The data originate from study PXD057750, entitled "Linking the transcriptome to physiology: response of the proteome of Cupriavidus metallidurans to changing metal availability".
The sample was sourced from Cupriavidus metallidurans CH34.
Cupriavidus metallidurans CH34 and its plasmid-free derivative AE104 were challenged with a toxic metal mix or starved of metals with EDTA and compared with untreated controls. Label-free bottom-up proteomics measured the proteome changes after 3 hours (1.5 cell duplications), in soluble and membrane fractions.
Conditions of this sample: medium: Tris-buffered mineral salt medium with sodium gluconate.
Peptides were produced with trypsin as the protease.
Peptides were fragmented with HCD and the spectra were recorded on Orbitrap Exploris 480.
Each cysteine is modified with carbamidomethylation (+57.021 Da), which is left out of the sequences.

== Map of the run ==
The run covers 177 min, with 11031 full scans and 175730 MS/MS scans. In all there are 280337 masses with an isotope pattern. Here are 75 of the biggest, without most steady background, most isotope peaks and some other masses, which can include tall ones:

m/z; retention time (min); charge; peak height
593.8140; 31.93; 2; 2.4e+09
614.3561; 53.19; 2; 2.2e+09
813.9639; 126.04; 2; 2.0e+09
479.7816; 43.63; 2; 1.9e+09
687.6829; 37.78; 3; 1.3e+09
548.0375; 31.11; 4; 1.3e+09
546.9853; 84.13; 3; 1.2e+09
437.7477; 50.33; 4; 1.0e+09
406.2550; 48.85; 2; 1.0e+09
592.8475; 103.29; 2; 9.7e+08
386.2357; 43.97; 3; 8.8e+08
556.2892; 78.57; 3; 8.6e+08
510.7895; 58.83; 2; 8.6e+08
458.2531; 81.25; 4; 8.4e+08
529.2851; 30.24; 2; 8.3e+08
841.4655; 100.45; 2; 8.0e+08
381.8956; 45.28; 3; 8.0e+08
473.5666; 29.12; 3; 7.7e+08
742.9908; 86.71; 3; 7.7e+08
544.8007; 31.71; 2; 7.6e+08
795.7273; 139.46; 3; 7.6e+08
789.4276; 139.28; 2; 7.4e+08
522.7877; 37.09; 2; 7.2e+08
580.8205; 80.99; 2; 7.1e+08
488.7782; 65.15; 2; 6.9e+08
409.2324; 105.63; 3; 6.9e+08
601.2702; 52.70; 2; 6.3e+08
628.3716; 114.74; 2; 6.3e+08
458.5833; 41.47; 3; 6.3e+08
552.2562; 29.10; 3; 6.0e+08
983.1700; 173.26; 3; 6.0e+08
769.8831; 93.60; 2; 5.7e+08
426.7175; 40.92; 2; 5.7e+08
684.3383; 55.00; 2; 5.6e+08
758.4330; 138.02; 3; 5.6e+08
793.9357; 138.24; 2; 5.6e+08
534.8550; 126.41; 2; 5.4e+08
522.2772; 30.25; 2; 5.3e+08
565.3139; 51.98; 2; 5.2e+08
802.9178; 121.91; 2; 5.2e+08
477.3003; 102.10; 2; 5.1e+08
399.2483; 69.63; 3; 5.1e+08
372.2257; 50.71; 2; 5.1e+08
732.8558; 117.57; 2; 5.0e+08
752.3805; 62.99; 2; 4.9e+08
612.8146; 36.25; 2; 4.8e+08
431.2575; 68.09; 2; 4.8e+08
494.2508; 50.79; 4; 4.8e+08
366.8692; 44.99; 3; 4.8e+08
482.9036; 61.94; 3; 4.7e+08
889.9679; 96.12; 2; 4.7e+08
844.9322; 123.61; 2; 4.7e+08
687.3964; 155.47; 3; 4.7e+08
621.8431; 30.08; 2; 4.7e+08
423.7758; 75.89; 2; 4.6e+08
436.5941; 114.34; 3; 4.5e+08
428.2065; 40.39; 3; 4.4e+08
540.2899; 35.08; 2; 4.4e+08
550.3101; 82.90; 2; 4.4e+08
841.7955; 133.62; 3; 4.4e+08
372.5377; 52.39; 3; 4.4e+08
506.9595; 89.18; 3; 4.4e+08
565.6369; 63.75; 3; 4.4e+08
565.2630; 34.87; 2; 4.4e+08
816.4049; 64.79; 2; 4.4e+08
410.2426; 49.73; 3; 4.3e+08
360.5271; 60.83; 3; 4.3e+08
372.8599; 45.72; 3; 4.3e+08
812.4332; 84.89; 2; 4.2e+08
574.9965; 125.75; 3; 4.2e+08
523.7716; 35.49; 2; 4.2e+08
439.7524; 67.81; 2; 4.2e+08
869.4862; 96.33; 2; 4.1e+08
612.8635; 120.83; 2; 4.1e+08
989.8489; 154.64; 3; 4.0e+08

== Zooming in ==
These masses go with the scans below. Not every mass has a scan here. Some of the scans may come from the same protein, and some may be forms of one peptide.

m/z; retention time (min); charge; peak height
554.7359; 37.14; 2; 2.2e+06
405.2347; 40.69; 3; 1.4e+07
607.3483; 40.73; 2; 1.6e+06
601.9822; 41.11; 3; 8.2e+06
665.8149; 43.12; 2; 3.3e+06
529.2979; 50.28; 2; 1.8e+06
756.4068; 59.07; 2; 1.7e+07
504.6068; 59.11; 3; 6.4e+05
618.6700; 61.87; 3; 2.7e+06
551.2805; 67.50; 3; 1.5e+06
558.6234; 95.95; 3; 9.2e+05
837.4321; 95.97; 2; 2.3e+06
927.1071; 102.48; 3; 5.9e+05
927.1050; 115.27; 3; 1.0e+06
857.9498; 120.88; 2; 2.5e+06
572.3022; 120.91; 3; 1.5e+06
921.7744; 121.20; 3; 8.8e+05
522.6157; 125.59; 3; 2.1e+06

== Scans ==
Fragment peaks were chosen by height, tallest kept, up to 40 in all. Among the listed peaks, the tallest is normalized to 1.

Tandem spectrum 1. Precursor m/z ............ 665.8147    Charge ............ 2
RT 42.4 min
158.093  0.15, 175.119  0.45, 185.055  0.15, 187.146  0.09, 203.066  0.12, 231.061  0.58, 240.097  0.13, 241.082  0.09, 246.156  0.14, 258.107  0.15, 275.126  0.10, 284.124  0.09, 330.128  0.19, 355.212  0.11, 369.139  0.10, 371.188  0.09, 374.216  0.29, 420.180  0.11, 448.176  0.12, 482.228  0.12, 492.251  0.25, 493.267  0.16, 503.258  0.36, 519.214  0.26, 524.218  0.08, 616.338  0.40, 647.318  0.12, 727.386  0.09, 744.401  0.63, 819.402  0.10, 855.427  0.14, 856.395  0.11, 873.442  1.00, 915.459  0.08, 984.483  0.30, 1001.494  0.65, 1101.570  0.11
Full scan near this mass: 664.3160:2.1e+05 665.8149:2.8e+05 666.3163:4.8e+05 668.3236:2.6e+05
Peak labels:
y1 +R: 175.119
y2 +A: 246.156
y3 +Q: 374.216
y4 +E: 503.258
y5 +L: 616.338
y6 +Q: 744.401
y7 +E: 873.442
y8 +Q: 1001.494
b2 +DD: 231.061
b3 +V: 330.128
y1-NH3: 158.093
y7-H2O: 855.427
y8-NH3: 984.483
y8-H2O 2+: 492.251
a2: 203.066
internal-QE-H2O: 240.097
internal-QE: 258.107
Shortlist:
* DDVQEQLEQAR	0.99
Protein: peptidylprolyl isomerase (Rmet_1868, Q1LM79)

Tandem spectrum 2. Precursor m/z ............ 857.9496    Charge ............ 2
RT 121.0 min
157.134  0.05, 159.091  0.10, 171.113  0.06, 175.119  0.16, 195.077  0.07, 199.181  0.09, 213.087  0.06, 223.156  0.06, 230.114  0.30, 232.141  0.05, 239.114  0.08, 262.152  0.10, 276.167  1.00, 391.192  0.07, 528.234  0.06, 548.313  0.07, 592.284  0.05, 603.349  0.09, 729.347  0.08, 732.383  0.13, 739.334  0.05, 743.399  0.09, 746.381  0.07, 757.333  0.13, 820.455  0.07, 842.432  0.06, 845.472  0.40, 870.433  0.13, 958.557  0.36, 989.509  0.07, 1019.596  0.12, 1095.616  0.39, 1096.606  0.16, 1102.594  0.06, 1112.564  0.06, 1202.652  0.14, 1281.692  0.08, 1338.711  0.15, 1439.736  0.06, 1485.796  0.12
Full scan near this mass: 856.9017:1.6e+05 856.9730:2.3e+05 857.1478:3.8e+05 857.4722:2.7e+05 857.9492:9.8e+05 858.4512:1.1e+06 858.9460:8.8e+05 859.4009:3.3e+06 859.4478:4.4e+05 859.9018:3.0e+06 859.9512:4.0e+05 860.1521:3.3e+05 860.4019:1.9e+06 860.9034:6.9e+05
Peak labels:
y1 +R: 175.119
y2 +T: 276.167
y3 +D: 391.192
y5 +LV: 603.349
y6 +E: 732.383
y7 +I: 845.472
y8 +I: 958.557
y9 +H: 1095.616
y9 2+: 548.313
y10 +W: 1281.692
y11 +G: 1338.711
y12 +F: 1485.796
y12 2+: 743.399
b2 +TQ: 230.114
b6: 757.333
b7 +I: 870.433
b9 +IE: 1112.564
b12 +LVD: 1439.736
b2-NH3: 213.087
b6-H2O: 739.334
a6: 729.347
a7: 842.432
internal-FGWH: 528.234
immonium W: 159.091
Shortlist:
* TQFGWHIIELVDTR	0.99
Protein: peptidylprolyl isomerase (Rmet_1868, Q1LM79)

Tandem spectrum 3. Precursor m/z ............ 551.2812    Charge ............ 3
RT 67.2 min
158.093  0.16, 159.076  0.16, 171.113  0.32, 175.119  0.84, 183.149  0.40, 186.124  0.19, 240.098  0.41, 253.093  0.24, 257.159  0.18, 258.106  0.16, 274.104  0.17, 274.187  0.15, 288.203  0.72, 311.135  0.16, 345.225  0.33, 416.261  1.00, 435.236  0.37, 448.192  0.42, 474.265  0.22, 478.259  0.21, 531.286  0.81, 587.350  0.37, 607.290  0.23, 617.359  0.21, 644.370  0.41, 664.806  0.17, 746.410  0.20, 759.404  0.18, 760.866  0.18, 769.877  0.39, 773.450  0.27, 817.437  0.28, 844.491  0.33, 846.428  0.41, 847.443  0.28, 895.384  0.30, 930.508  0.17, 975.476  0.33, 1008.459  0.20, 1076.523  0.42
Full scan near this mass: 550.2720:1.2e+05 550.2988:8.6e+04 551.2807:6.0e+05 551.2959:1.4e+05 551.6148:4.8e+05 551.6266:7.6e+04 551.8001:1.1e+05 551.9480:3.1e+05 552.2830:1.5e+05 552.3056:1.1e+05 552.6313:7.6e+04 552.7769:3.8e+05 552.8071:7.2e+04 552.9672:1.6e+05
Peak labels:
y1 +R: 175.119
y2 +V: 274.187
y3 +A: 345.225
y4 +A: 416.261
y5 +D: 531.286
y6 +L: 644.370
y7 +D: 759.404
y8 +S: 846.428
y9 +E: 975.476
y10 +T: 1076.523
y11 2+ +H: 607.290
y12 2+ +D: 664.806
y14 2+ +PL: 769.877
b9: 1008.459
y1-NH3: 158.093
y2-NH3: 257.159
y14-H2O 2+: 760.866
a2: 183.149
internal-AV: 171.113
internal-DH: 253.093
internal-DAA: 258.106
Shortlist:
* LPLDHTESDLDAAVR	0.99
Protein: FAD dependent oxidoreductase (Rmet_0869, Q1LQ21)

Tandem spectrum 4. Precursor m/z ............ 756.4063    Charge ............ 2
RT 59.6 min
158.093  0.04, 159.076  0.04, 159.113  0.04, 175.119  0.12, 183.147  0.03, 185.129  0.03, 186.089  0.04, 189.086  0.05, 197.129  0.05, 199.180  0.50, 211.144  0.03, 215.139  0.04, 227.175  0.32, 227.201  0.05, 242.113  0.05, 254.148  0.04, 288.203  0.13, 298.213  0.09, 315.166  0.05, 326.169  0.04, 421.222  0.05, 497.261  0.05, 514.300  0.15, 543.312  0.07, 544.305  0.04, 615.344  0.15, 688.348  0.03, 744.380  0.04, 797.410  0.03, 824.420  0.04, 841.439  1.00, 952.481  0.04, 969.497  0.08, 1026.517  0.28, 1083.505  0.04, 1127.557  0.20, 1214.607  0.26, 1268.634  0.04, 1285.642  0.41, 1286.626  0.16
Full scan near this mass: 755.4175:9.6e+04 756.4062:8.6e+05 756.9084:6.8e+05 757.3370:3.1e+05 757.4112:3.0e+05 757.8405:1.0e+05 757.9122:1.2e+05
Peak labels:
y1 +R: 175.119
y2 +L: 288.203
y4 +PE: 514.300
y5 +T: 615.344
y6 +E: 744.380
y7 +P: 841.439
y7 2+: 421.222
y8 +Q: 969.497
y9 +G: 1026.517
y10 +T: 1127.557
y11 +S: 1214.607
y12 +A: 1285.642
b2 +LI: 227.175
b3 +A: 298.213
b6 +STG: 543.312
y1-NH3: 158.093
y7-NH3: 824.420
y8-NH3: 952.481
a2: 199.180
internal-AS: 159.076
internal-IA: 185.129
internal-ST: 189.086
Shortlist:
* LIASTGQPETPELR	0.99
Protein: peptidylprolyl isomerase (Rmet_1868, Q1LM79)

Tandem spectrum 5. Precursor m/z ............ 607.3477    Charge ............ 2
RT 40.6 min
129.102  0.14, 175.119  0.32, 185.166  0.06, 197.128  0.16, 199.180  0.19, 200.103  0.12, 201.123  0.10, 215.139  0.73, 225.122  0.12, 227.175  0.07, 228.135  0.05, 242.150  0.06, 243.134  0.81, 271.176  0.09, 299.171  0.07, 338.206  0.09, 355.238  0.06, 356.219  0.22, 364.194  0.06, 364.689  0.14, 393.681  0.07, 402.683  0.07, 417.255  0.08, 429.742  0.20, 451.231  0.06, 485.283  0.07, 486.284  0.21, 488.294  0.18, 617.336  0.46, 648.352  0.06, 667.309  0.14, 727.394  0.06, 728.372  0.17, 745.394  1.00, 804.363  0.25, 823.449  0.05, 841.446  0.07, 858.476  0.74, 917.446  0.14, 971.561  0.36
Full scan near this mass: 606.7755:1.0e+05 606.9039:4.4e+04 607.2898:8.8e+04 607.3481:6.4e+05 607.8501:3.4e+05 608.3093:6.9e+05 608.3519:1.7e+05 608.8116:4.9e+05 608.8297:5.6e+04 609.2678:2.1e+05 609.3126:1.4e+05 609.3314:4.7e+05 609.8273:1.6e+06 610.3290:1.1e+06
Peak labels:
y1 +R: 175.119
y3 +NK: 417.255
y4 +A: 488.294
y5 +E: 617.336
y6 +Q: 745.394
y7 +L: 858.476
y7 2+: 429.742
y8 +L: 971.561
y8 2+: 486.284
b2 +EL: 243.134
b3 +L: 356.219
y6-NH3: 728.372
y6-H2O 2+: 364.194
y6-NH3 2+: 364.689
y7-NH3: 841.446
b2-H2O: 225.122
b3-H2O: 338.206
a2: 215.139
internal-LL-CO: 199.180
internal-LL: 227.175
internal-LQ: 242.150
Shortlist:
* ELLLQEANKR	0.99
Protein: peptidylprolyl isomerase (Rmet_1868, Q1LM79)

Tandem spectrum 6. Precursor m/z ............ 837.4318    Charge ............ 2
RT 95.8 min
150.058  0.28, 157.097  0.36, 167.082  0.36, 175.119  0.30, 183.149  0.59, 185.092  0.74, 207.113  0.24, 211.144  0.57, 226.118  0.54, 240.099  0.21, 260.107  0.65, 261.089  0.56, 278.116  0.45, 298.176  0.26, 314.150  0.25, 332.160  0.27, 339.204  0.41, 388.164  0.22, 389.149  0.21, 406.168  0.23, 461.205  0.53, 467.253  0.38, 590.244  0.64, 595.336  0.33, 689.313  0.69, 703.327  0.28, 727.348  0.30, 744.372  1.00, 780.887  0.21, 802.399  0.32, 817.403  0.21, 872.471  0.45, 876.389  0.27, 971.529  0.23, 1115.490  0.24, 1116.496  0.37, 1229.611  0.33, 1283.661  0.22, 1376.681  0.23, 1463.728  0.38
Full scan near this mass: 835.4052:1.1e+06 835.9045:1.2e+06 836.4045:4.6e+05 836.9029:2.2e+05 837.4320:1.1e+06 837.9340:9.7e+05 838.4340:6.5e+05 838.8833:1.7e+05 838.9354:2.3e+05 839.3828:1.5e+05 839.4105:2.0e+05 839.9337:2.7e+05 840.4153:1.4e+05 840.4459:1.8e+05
Peak labels:
y1 +M: 150.058
y2 +Q: 278.116
y3 +Q: 406.168
y6 +PQL: 744.372
y7 +K: 872.471
y8 +V: 971.529
y10 +EE: 1229.611
y11 +F: 1376.681
y12 +S: 1463.728
y13 2+ +P: 780.887
b2 +IP: 211.144
b3 +S: 298.176
b6 +FEE: 703.327
b7 +V: 802.399
y2-H2O: 260.107
y2-NH3: 261.089
y3-H2O: 388.164
y3-NH3: 389.149
y6-NH3: 727.348
a2: 183.149
internal-PS-CO: 157.097
internal-PS-H2O: 167.082
internal-PS: 185.092
internal-PQ: 226.118
internal-PSF-H2O: 314.150
internal-PSF: 332.160
internal-PQL: 339.204
internal-PSFE: 461.205
internal-PSFEE: 590.244
internal-PSFEEV: 689.313
Shortlist:
* IPSFEEVKPQLQQM	0.99
Protein: peptidylprolyl isomerase (Rmet_1868, Q1LM79)

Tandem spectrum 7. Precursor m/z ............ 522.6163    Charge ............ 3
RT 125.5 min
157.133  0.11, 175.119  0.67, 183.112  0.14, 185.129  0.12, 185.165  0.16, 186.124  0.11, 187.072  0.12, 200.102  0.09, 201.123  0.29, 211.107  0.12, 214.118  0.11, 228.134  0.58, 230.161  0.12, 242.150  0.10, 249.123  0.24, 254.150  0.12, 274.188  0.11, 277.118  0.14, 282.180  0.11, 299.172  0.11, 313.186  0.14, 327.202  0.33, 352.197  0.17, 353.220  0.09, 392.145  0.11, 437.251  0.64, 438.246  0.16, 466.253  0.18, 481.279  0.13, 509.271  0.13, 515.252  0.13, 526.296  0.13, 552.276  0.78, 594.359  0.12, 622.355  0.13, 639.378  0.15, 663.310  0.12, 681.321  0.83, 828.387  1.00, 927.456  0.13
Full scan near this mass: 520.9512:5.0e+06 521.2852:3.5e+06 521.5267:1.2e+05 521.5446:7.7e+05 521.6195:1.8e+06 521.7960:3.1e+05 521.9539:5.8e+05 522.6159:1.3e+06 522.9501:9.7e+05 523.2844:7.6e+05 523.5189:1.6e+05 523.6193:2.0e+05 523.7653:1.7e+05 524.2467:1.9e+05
Peak labels:
y1 +R: 175.119
y2 +V: 274.188
y3 +Y: 437.251
y4 +D: 552.276
y5 +E: 681.321
y6 +F: 828.387
y7 +V: 927.456
b2 +LN: 228.134
b3 +V: 327.202
b7: 639.378
y5-H2O: 663.310
b2-NH3: 211.107
b7-NH3: 622.355
internal-LA-CO: 157.133
internal-LA: 185.129
internal-NV-CO: 186.124
internal-AGA: 200.102
internal-NV: 214.118
internal-LAG: 242.150
internal-FE-CO: 249.123
internal-FE: 277.118
internal-AGAV: 299.172
internal-LAGA: 313.186
internal-FED: 392.145
Shortlist:
* LNVLAGAVFEDYVR	0.99
Protein: peptidylprolyl isomerase (Rmet_1868, Q1LM79)

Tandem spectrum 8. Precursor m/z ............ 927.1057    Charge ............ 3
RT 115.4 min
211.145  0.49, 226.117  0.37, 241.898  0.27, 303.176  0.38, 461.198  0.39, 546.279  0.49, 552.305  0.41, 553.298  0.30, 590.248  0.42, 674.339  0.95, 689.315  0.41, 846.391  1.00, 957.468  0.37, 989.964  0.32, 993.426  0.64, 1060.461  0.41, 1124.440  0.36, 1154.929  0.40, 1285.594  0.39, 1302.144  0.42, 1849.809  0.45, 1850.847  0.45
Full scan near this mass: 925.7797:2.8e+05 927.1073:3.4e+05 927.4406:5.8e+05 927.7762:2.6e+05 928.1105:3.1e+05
Peak labels:
y2 +QR: 303.176
y4 +GW: 546.279
y5 +Q: 674.339
y7 +GD: 846.391
y8 +M[+15.9949]: 993.426
y9 +M: 1124.440
y15: 1849.809
b2 +IP: 211.145
y9-CH4SO: 1060.461
internal-PQ: 226.117
internal-PSFEE: 590.248
internal-PSFEEV: 689.315
Shortlist:
* IPSFEEVKPQLQQMMM[+15.9949]GDQGWQR	0.80
Protein: peptidylprolyl isomerase (Rmet_1868, Q1LM79), if the peptide is right

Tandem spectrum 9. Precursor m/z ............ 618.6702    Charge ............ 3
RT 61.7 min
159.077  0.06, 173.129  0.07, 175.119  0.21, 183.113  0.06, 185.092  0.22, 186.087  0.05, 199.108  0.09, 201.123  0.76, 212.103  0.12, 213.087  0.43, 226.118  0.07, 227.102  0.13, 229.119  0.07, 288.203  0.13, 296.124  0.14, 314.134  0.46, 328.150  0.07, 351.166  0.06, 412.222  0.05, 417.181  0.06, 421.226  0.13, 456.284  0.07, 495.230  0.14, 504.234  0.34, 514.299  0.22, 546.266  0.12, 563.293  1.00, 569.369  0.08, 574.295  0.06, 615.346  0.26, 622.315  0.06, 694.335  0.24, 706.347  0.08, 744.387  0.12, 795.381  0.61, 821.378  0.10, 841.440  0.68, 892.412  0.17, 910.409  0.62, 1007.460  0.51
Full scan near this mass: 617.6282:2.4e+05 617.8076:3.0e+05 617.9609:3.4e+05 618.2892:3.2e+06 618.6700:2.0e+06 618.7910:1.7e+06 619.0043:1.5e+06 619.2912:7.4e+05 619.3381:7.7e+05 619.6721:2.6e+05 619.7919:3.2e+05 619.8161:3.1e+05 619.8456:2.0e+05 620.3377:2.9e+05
Against scan 4, the neutral mass is about 342.19 Da heavier. Shared peaks include scan 4's y1, y2, y4, y5, y6, y7 and y7 2+. Shifted by that mass: that scan's b2 to 569.369 (b5 here).
Peak labels:
y1 +R: 175.119
y2 +L: 288.203
y4 +PE: 514.299
y5 +T: 615.346
y6 +E: 744.387
y7 +P: 841.440
y7 2+: 421.226
b4: 456.284
b5 +I: 569.369
y7-H2O 2+: 412.222
internal-PET: 328.150
Shortlist:
* VDKLIASTGQPETPELR	0.99
Protein: peptidylprolyl isomerase (Rmet_1868, Q1LM79)
Probably mixed in: DLPDTMPQYR, charge 2, m/z 618.29; its peaks: b2 229.119, y4 563.293, y5 694.335, y6 795.381, y7 910.409, y8 1007.460

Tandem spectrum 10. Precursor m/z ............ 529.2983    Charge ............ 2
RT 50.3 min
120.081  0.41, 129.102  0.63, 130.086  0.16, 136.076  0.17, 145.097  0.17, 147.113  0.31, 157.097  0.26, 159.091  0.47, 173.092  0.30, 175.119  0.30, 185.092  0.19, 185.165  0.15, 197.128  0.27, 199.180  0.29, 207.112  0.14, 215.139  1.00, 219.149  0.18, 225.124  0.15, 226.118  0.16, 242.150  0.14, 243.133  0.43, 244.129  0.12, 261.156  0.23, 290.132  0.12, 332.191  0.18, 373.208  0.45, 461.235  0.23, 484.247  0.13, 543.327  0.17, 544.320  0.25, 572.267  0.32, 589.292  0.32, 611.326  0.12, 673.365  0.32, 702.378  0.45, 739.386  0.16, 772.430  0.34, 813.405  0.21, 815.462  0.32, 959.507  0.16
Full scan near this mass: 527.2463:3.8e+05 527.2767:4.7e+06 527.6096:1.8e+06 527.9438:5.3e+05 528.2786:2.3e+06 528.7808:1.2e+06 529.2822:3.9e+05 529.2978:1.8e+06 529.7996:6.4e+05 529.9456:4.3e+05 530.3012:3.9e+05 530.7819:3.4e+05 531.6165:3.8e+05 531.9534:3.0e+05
Against scan 5, the neutral mass is about 156.10 Da lighter. Recurring here: that scan's b2. Shifted by that mass: scan 5's y3 to 261.156 (y2 here), y4 to 332.191 (y3 here), y5 to 461.235 (y4 here), y6 to 589.292 (y5 here), y7 to 702.378 (y6 here).
Peak labels:
y1 +K: 147.113
y2 +N: 261.156
y3 +A: 332.191
y4 +E: 461.235
y5 +Q: 589.292
y6 +L: 702.378
y7 +L: 815.462
b2 +EL: 243.133
y1-H2O: 129.102
y1-NH3: 130.086
y2-NH3: 244.129
y5-NH3: 572.267
b2-H2O: 225.124
a2: 215.139
Shortlist:
* ELLLQEANK	0.99
Protein: peptidylprolyl isomerase (Rmet_1868, Q1LM79)

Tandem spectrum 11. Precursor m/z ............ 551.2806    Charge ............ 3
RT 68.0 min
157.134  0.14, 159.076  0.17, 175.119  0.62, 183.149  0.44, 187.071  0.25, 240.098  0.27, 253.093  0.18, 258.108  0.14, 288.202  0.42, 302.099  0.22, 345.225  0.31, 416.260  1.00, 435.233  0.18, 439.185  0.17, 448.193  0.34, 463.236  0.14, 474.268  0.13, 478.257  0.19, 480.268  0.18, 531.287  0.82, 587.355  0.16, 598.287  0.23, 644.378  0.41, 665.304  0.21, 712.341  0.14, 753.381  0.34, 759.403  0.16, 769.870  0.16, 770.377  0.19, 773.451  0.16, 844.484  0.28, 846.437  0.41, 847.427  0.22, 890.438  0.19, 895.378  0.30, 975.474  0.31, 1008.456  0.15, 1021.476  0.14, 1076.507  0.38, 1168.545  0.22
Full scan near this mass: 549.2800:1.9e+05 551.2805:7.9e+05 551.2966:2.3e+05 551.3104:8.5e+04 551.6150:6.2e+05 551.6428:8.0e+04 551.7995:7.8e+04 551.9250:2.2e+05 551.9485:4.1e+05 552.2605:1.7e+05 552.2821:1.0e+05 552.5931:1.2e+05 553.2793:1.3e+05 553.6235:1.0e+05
Same precursor as scan 3. Recurring here: scan 3's y4, y5, y6, y7, y8, y9, y10 and y14 2+.
Peak labels:
y1 +R: 175.119
y3 +AV: 345.225
y4 +A: 416.260
y5 +D: 531.287
y6 +L: 644.378
y7 +D: 759.403
y8 +S: 846.437
y9 +E: 975.474
y10 +T: 1076.507
y14 2+: 769.870
b9: 1008.456
y11-H2O 2+: 598.287
y13-H2O 2+: 712.341
a2: 183.149
internal-DA-CO: 159.076
internal-DA: 187.071
internal-DH: 253.093
internal-DAA: 258.108
y14 2+ 13C: 770.377
Shortlist:
* LPLDHTESDLDAAVR	0.99
Protein: FAD dependent oxidoreductase (Rmet_0869, Q1LQ21)

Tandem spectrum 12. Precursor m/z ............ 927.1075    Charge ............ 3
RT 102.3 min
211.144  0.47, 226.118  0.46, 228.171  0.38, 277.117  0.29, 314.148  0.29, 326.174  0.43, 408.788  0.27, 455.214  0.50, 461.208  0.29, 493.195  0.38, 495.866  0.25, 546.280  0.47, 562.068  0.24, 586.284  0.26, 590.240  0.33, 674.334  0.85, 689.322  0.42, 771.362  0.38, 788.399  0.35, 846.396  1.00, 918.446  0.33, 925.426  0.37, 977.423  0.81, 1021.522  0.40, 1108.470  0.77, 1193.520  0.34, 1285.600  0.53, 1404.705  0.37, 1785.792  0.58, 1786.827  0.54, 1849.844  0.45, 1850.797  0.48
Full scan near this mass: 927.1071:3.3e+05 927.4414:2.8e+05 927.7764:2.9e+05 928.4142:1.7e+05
Peak labels:
y4: 546.280
y5 +Q: 674.334
y7 +GD: 846.396
y8 +M: 977.423
y9 +M: 1108.470
y15: 1849.844
y15 2+: 925.426
b2 +IP: 211.144
y6-H2O: 771.362
internal-PSFE: 461.208
internal-SFEE: 493.195
Shortlist:
* IPSFEEVKPQLQQM[+15.9949]MMGDQGWQR	0.90
Protein: peptidylprolyl isomerase (Rmet_1868, Q1LM79)

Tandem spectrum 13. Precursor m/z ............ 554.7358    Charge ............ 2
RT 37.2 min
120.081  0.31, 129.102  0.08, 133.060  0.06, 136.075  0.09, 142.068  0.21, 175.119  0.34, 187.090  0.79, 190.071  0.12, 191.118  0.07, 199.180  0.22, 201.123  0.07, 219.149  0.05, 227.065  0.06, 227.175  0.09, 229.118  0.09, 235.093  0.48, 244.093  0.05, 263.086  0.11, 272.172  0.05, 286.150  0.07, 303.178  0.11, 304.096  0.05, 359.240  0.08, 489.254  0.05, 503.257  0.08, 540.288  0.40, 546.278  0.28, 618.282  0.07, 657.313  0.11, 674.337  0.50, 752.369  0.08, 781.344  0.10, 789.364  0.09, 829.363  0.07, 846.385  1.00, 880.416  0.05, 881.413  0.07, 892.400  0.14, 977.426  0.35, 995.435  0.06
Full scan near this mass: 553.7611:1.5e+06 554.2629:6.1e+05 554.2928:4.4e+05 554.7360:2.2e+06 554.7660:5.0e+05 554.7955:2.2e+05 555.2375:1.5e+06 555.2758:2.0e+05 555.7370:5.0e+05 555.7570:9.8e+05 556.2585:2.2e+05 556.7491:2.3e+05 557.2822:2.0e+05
Relative to scan 12, this peptide measures about 1670.84 Da lighter. The peaks in common include scan 12's y4, y5, y7 and y8.
Peak labels:
y1 +R: 175.119
y2 +Q: 303.178
y3 +W: 489.254
y4 +G: 546.278
y5 +Q: 674.337
y6 +D: 789.364
y7 +G: 846.385
y8 +M: 977.426
b2 +MM: 263.086
y2-NH3: 286.150
y5-NH3: 657.313
y7-NH3: 829.363
a2: 235.093
internal-DQ: 244.093
internal-MGD: 304.096
Shortlist:
* MMGDQGWQR	0.99
Protein: peptidylprolyl isomerase (Rmet_1868, Q1LM79)

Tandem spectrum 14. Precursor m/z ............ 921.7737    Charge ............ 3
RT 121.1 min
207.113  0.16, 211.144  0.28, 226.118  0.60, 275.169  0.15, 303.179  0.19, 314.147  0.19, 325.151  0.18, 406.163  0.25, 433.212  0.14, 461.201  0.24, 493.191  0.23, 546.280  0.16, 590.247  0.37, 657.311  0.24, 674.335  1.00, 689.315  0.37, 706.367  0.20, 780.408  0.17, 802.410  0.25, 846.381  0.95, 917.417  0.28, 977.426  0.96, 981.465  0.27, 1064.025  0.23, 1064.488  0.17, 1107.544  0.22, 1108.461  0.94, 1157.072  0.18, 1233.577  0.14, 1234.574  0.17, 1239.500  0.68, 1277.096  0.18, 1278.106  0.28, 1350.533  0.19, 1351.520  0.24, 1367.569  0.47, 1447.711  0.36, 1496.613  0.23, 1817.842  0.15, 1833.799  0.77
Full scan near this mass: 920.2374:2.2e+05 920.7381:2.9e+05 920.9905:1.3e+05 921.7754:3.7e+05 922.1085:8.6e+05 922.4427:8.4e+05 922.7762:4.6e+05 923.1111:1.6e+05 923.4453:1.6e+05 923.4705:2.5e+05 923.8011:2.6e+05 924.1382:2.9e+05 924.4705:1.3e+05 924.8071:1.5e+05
Compared with scan 12, the neutral mass is about 16.00 Da lighter. Shared peaks include that scan's b2, y4, y5, y7, y8 and y9. Moved by the same mass, divided by the ion's charge: scan 12's y15 2+ to 917.417.
Peak labels:
y2 +QR: 303.179
y4 +GW: 546.280
y5 +Q: 674.335
y7 +GD: 846.381
y8 +M: 977.426
y9 +M: 1108.461
y10 +M: 1239.500
y11 +Q: 1367.569
y15: 1833.799
y15 2+: 917.417
y16 2+ +K: 981.465
y20 2+: 1233.577
y21 2+ +S: 1277.096
b2 +IP: 211.144
b7: 802.410
y5-NH3: 657.311
y11-NH3: 1350.533
internal-PQ: 226.118
internal-FEE: 406.163
internal-PSFE: 461.201
internal-SFEE: 493.191
internal-PSFEE: 590.247
internal-PSFEEV: 689.315
Shortlist:
* IPSFEEVKPQLQQMMMGDQGWQR	0.99
Protein: peptidylprolyl isomerase (Rmet_1868, Q1LM79)

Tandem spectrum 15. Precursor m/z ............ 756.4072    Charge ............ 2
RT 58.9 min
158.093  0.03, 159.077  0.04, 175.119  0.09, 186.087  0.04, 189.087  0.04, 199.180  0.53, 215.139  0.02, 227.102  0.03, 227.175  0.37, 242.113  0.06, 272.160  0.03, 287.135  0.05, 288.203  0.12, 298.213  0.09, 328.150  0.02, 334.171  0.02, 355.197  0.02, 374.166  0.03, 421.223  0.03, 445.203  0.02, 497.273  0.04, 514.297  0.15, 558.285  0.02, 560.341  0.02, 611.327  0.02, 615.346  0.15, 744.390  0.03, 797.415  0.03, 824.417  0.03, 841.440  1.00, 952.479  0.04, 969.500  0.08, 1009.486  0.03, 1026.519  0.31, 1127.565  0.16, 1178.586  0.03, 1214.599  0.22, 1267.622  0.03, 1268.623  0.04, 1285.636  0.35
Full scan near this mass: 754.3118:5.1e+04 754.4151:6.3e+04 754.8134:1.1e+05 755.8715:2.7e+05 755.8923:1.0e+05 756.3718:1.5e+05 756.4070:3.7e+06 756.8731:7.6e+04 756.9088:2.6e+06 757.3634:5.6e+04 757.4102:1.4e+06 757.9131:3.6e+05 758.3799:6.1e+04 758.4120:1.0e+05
The same precursor as scan 4. Shared peaks include scan 4's y6, y7, y7 2+, y8, y9, y10, y11 and y12.
Peak labels:
y1 +R: 175.119
y2 +L: 288.203
y4 +PE: 514.297
y5 +T: 615.346
y6 +E: 744.390
y7 +P: 841.440
y7 2+: 421.223
y8 +Q: 969.500
y9 +G: 1026.519
y10 +T: 1127.565
y11 +S: 1214.599
y12 +A: 1285.636
b2 +LI: 227.175
b3 +A: 298.213
y1-NH3: 158.093
y4-NH3: 497.273
y7-NH3: 824.417
y8-NH3: 952.479
y9-NH3: 1009.486
y12-H2O: 1267.622
a2: 199.180
internal-AS: 159.077
internal-GQ: 186.087
internal-ST: 189.087
internal-PE: 227.102
internal-IAS: 272.160
internal-TGQ: 287.135
internal-PET: 328.150
internal-STGQ: 374.166
y12-H2O 13C: 1268.623
Shortlist:
* LIASTGQPETPELR	0.99
Protein: peptidylprolyl isomerase (Rmet_1868, Q1LM79)

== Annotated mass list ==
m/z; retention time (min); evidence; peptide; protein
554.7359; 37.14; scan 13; MMGDQGWQR; peptidylprolyl isomerase (Q1LM79)
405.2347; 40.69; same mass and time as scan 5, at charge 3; ELLLQEANKR; peptidylprolyl isomerase (Q1LM79)
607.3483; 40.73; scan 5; ELLLQEANKR; peptidylprolyl isomerase (Q1LM79)
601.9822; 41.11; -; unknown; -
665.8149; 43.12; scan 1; DDVQEQLEQAR; peptidylprolyl isomerase (Q1LM79)
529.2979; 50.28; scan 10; ELLLQEANK; peptidylprolyl isomerase (Q1LM79)
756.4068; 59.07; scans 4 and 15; LIASTGQPETPELR; peptidylprolyl isomerase (Q1LM79)
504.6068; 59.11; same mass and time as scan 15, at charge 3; LIASTGQPETPELR; peptidylprolyl isomerase (Q1LM79)
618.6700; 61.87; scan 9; VDKLIASTGQPETPELR; peptidylprolyl isomerase (Q1LM79)
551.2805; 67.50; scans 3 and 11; LPLDHTESDLDAAVR; FAD dependent oxidoreductase (Q1LQ21)
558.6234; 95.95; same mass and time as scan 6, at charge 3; IPSFEEVKPQLQQM; peptidylprolyl isomerase (Q1LM79)
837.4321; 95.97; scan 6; IPSFEEVKPQLQQM; peptidylprolyl isomerase (Q1LM79)
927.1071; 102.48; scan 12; IPSFEEVKPQLQQM[+15.9949]MMGDQGWQR; peptidylprolyl isomerase (Q1LM79)
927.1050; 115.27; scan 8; IPSFEEVKPQLQQMMM[+15.9949]GDQGWQR (uncertain); peptidylprolyl isomerase (Q1LM79), if the peptide is right
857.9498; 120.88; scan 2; TQFGWHIIELVDTR; peptidylprolyl isomerase (Q1LM79)
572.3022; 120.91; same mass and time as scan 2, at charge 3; TQFGWHIIELVDTR; peptidylprolyl isomerase (Q1LM79)
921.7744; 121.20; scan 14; IPSFEEVKPQLQQMMMGDQGWQR; peptidylprolyl isomerase (Q1LM79)
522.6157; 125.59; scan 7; LNVLAGAVFEDYVR; peptidylprolyl isomerase (Q1LM79)

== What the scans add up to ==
- Scans 1, 2, 4, 5, 6, 7, 9, 10, 12, 13, 14 and 15: 10 peptides of peptidylprolyl isomerase (Rmet_1868, Q1LM79). These scans cover residues 39-55, 66-75, 81-105, 208-221 and 225-247 of its 264 residues. Scan 8 may belong here too.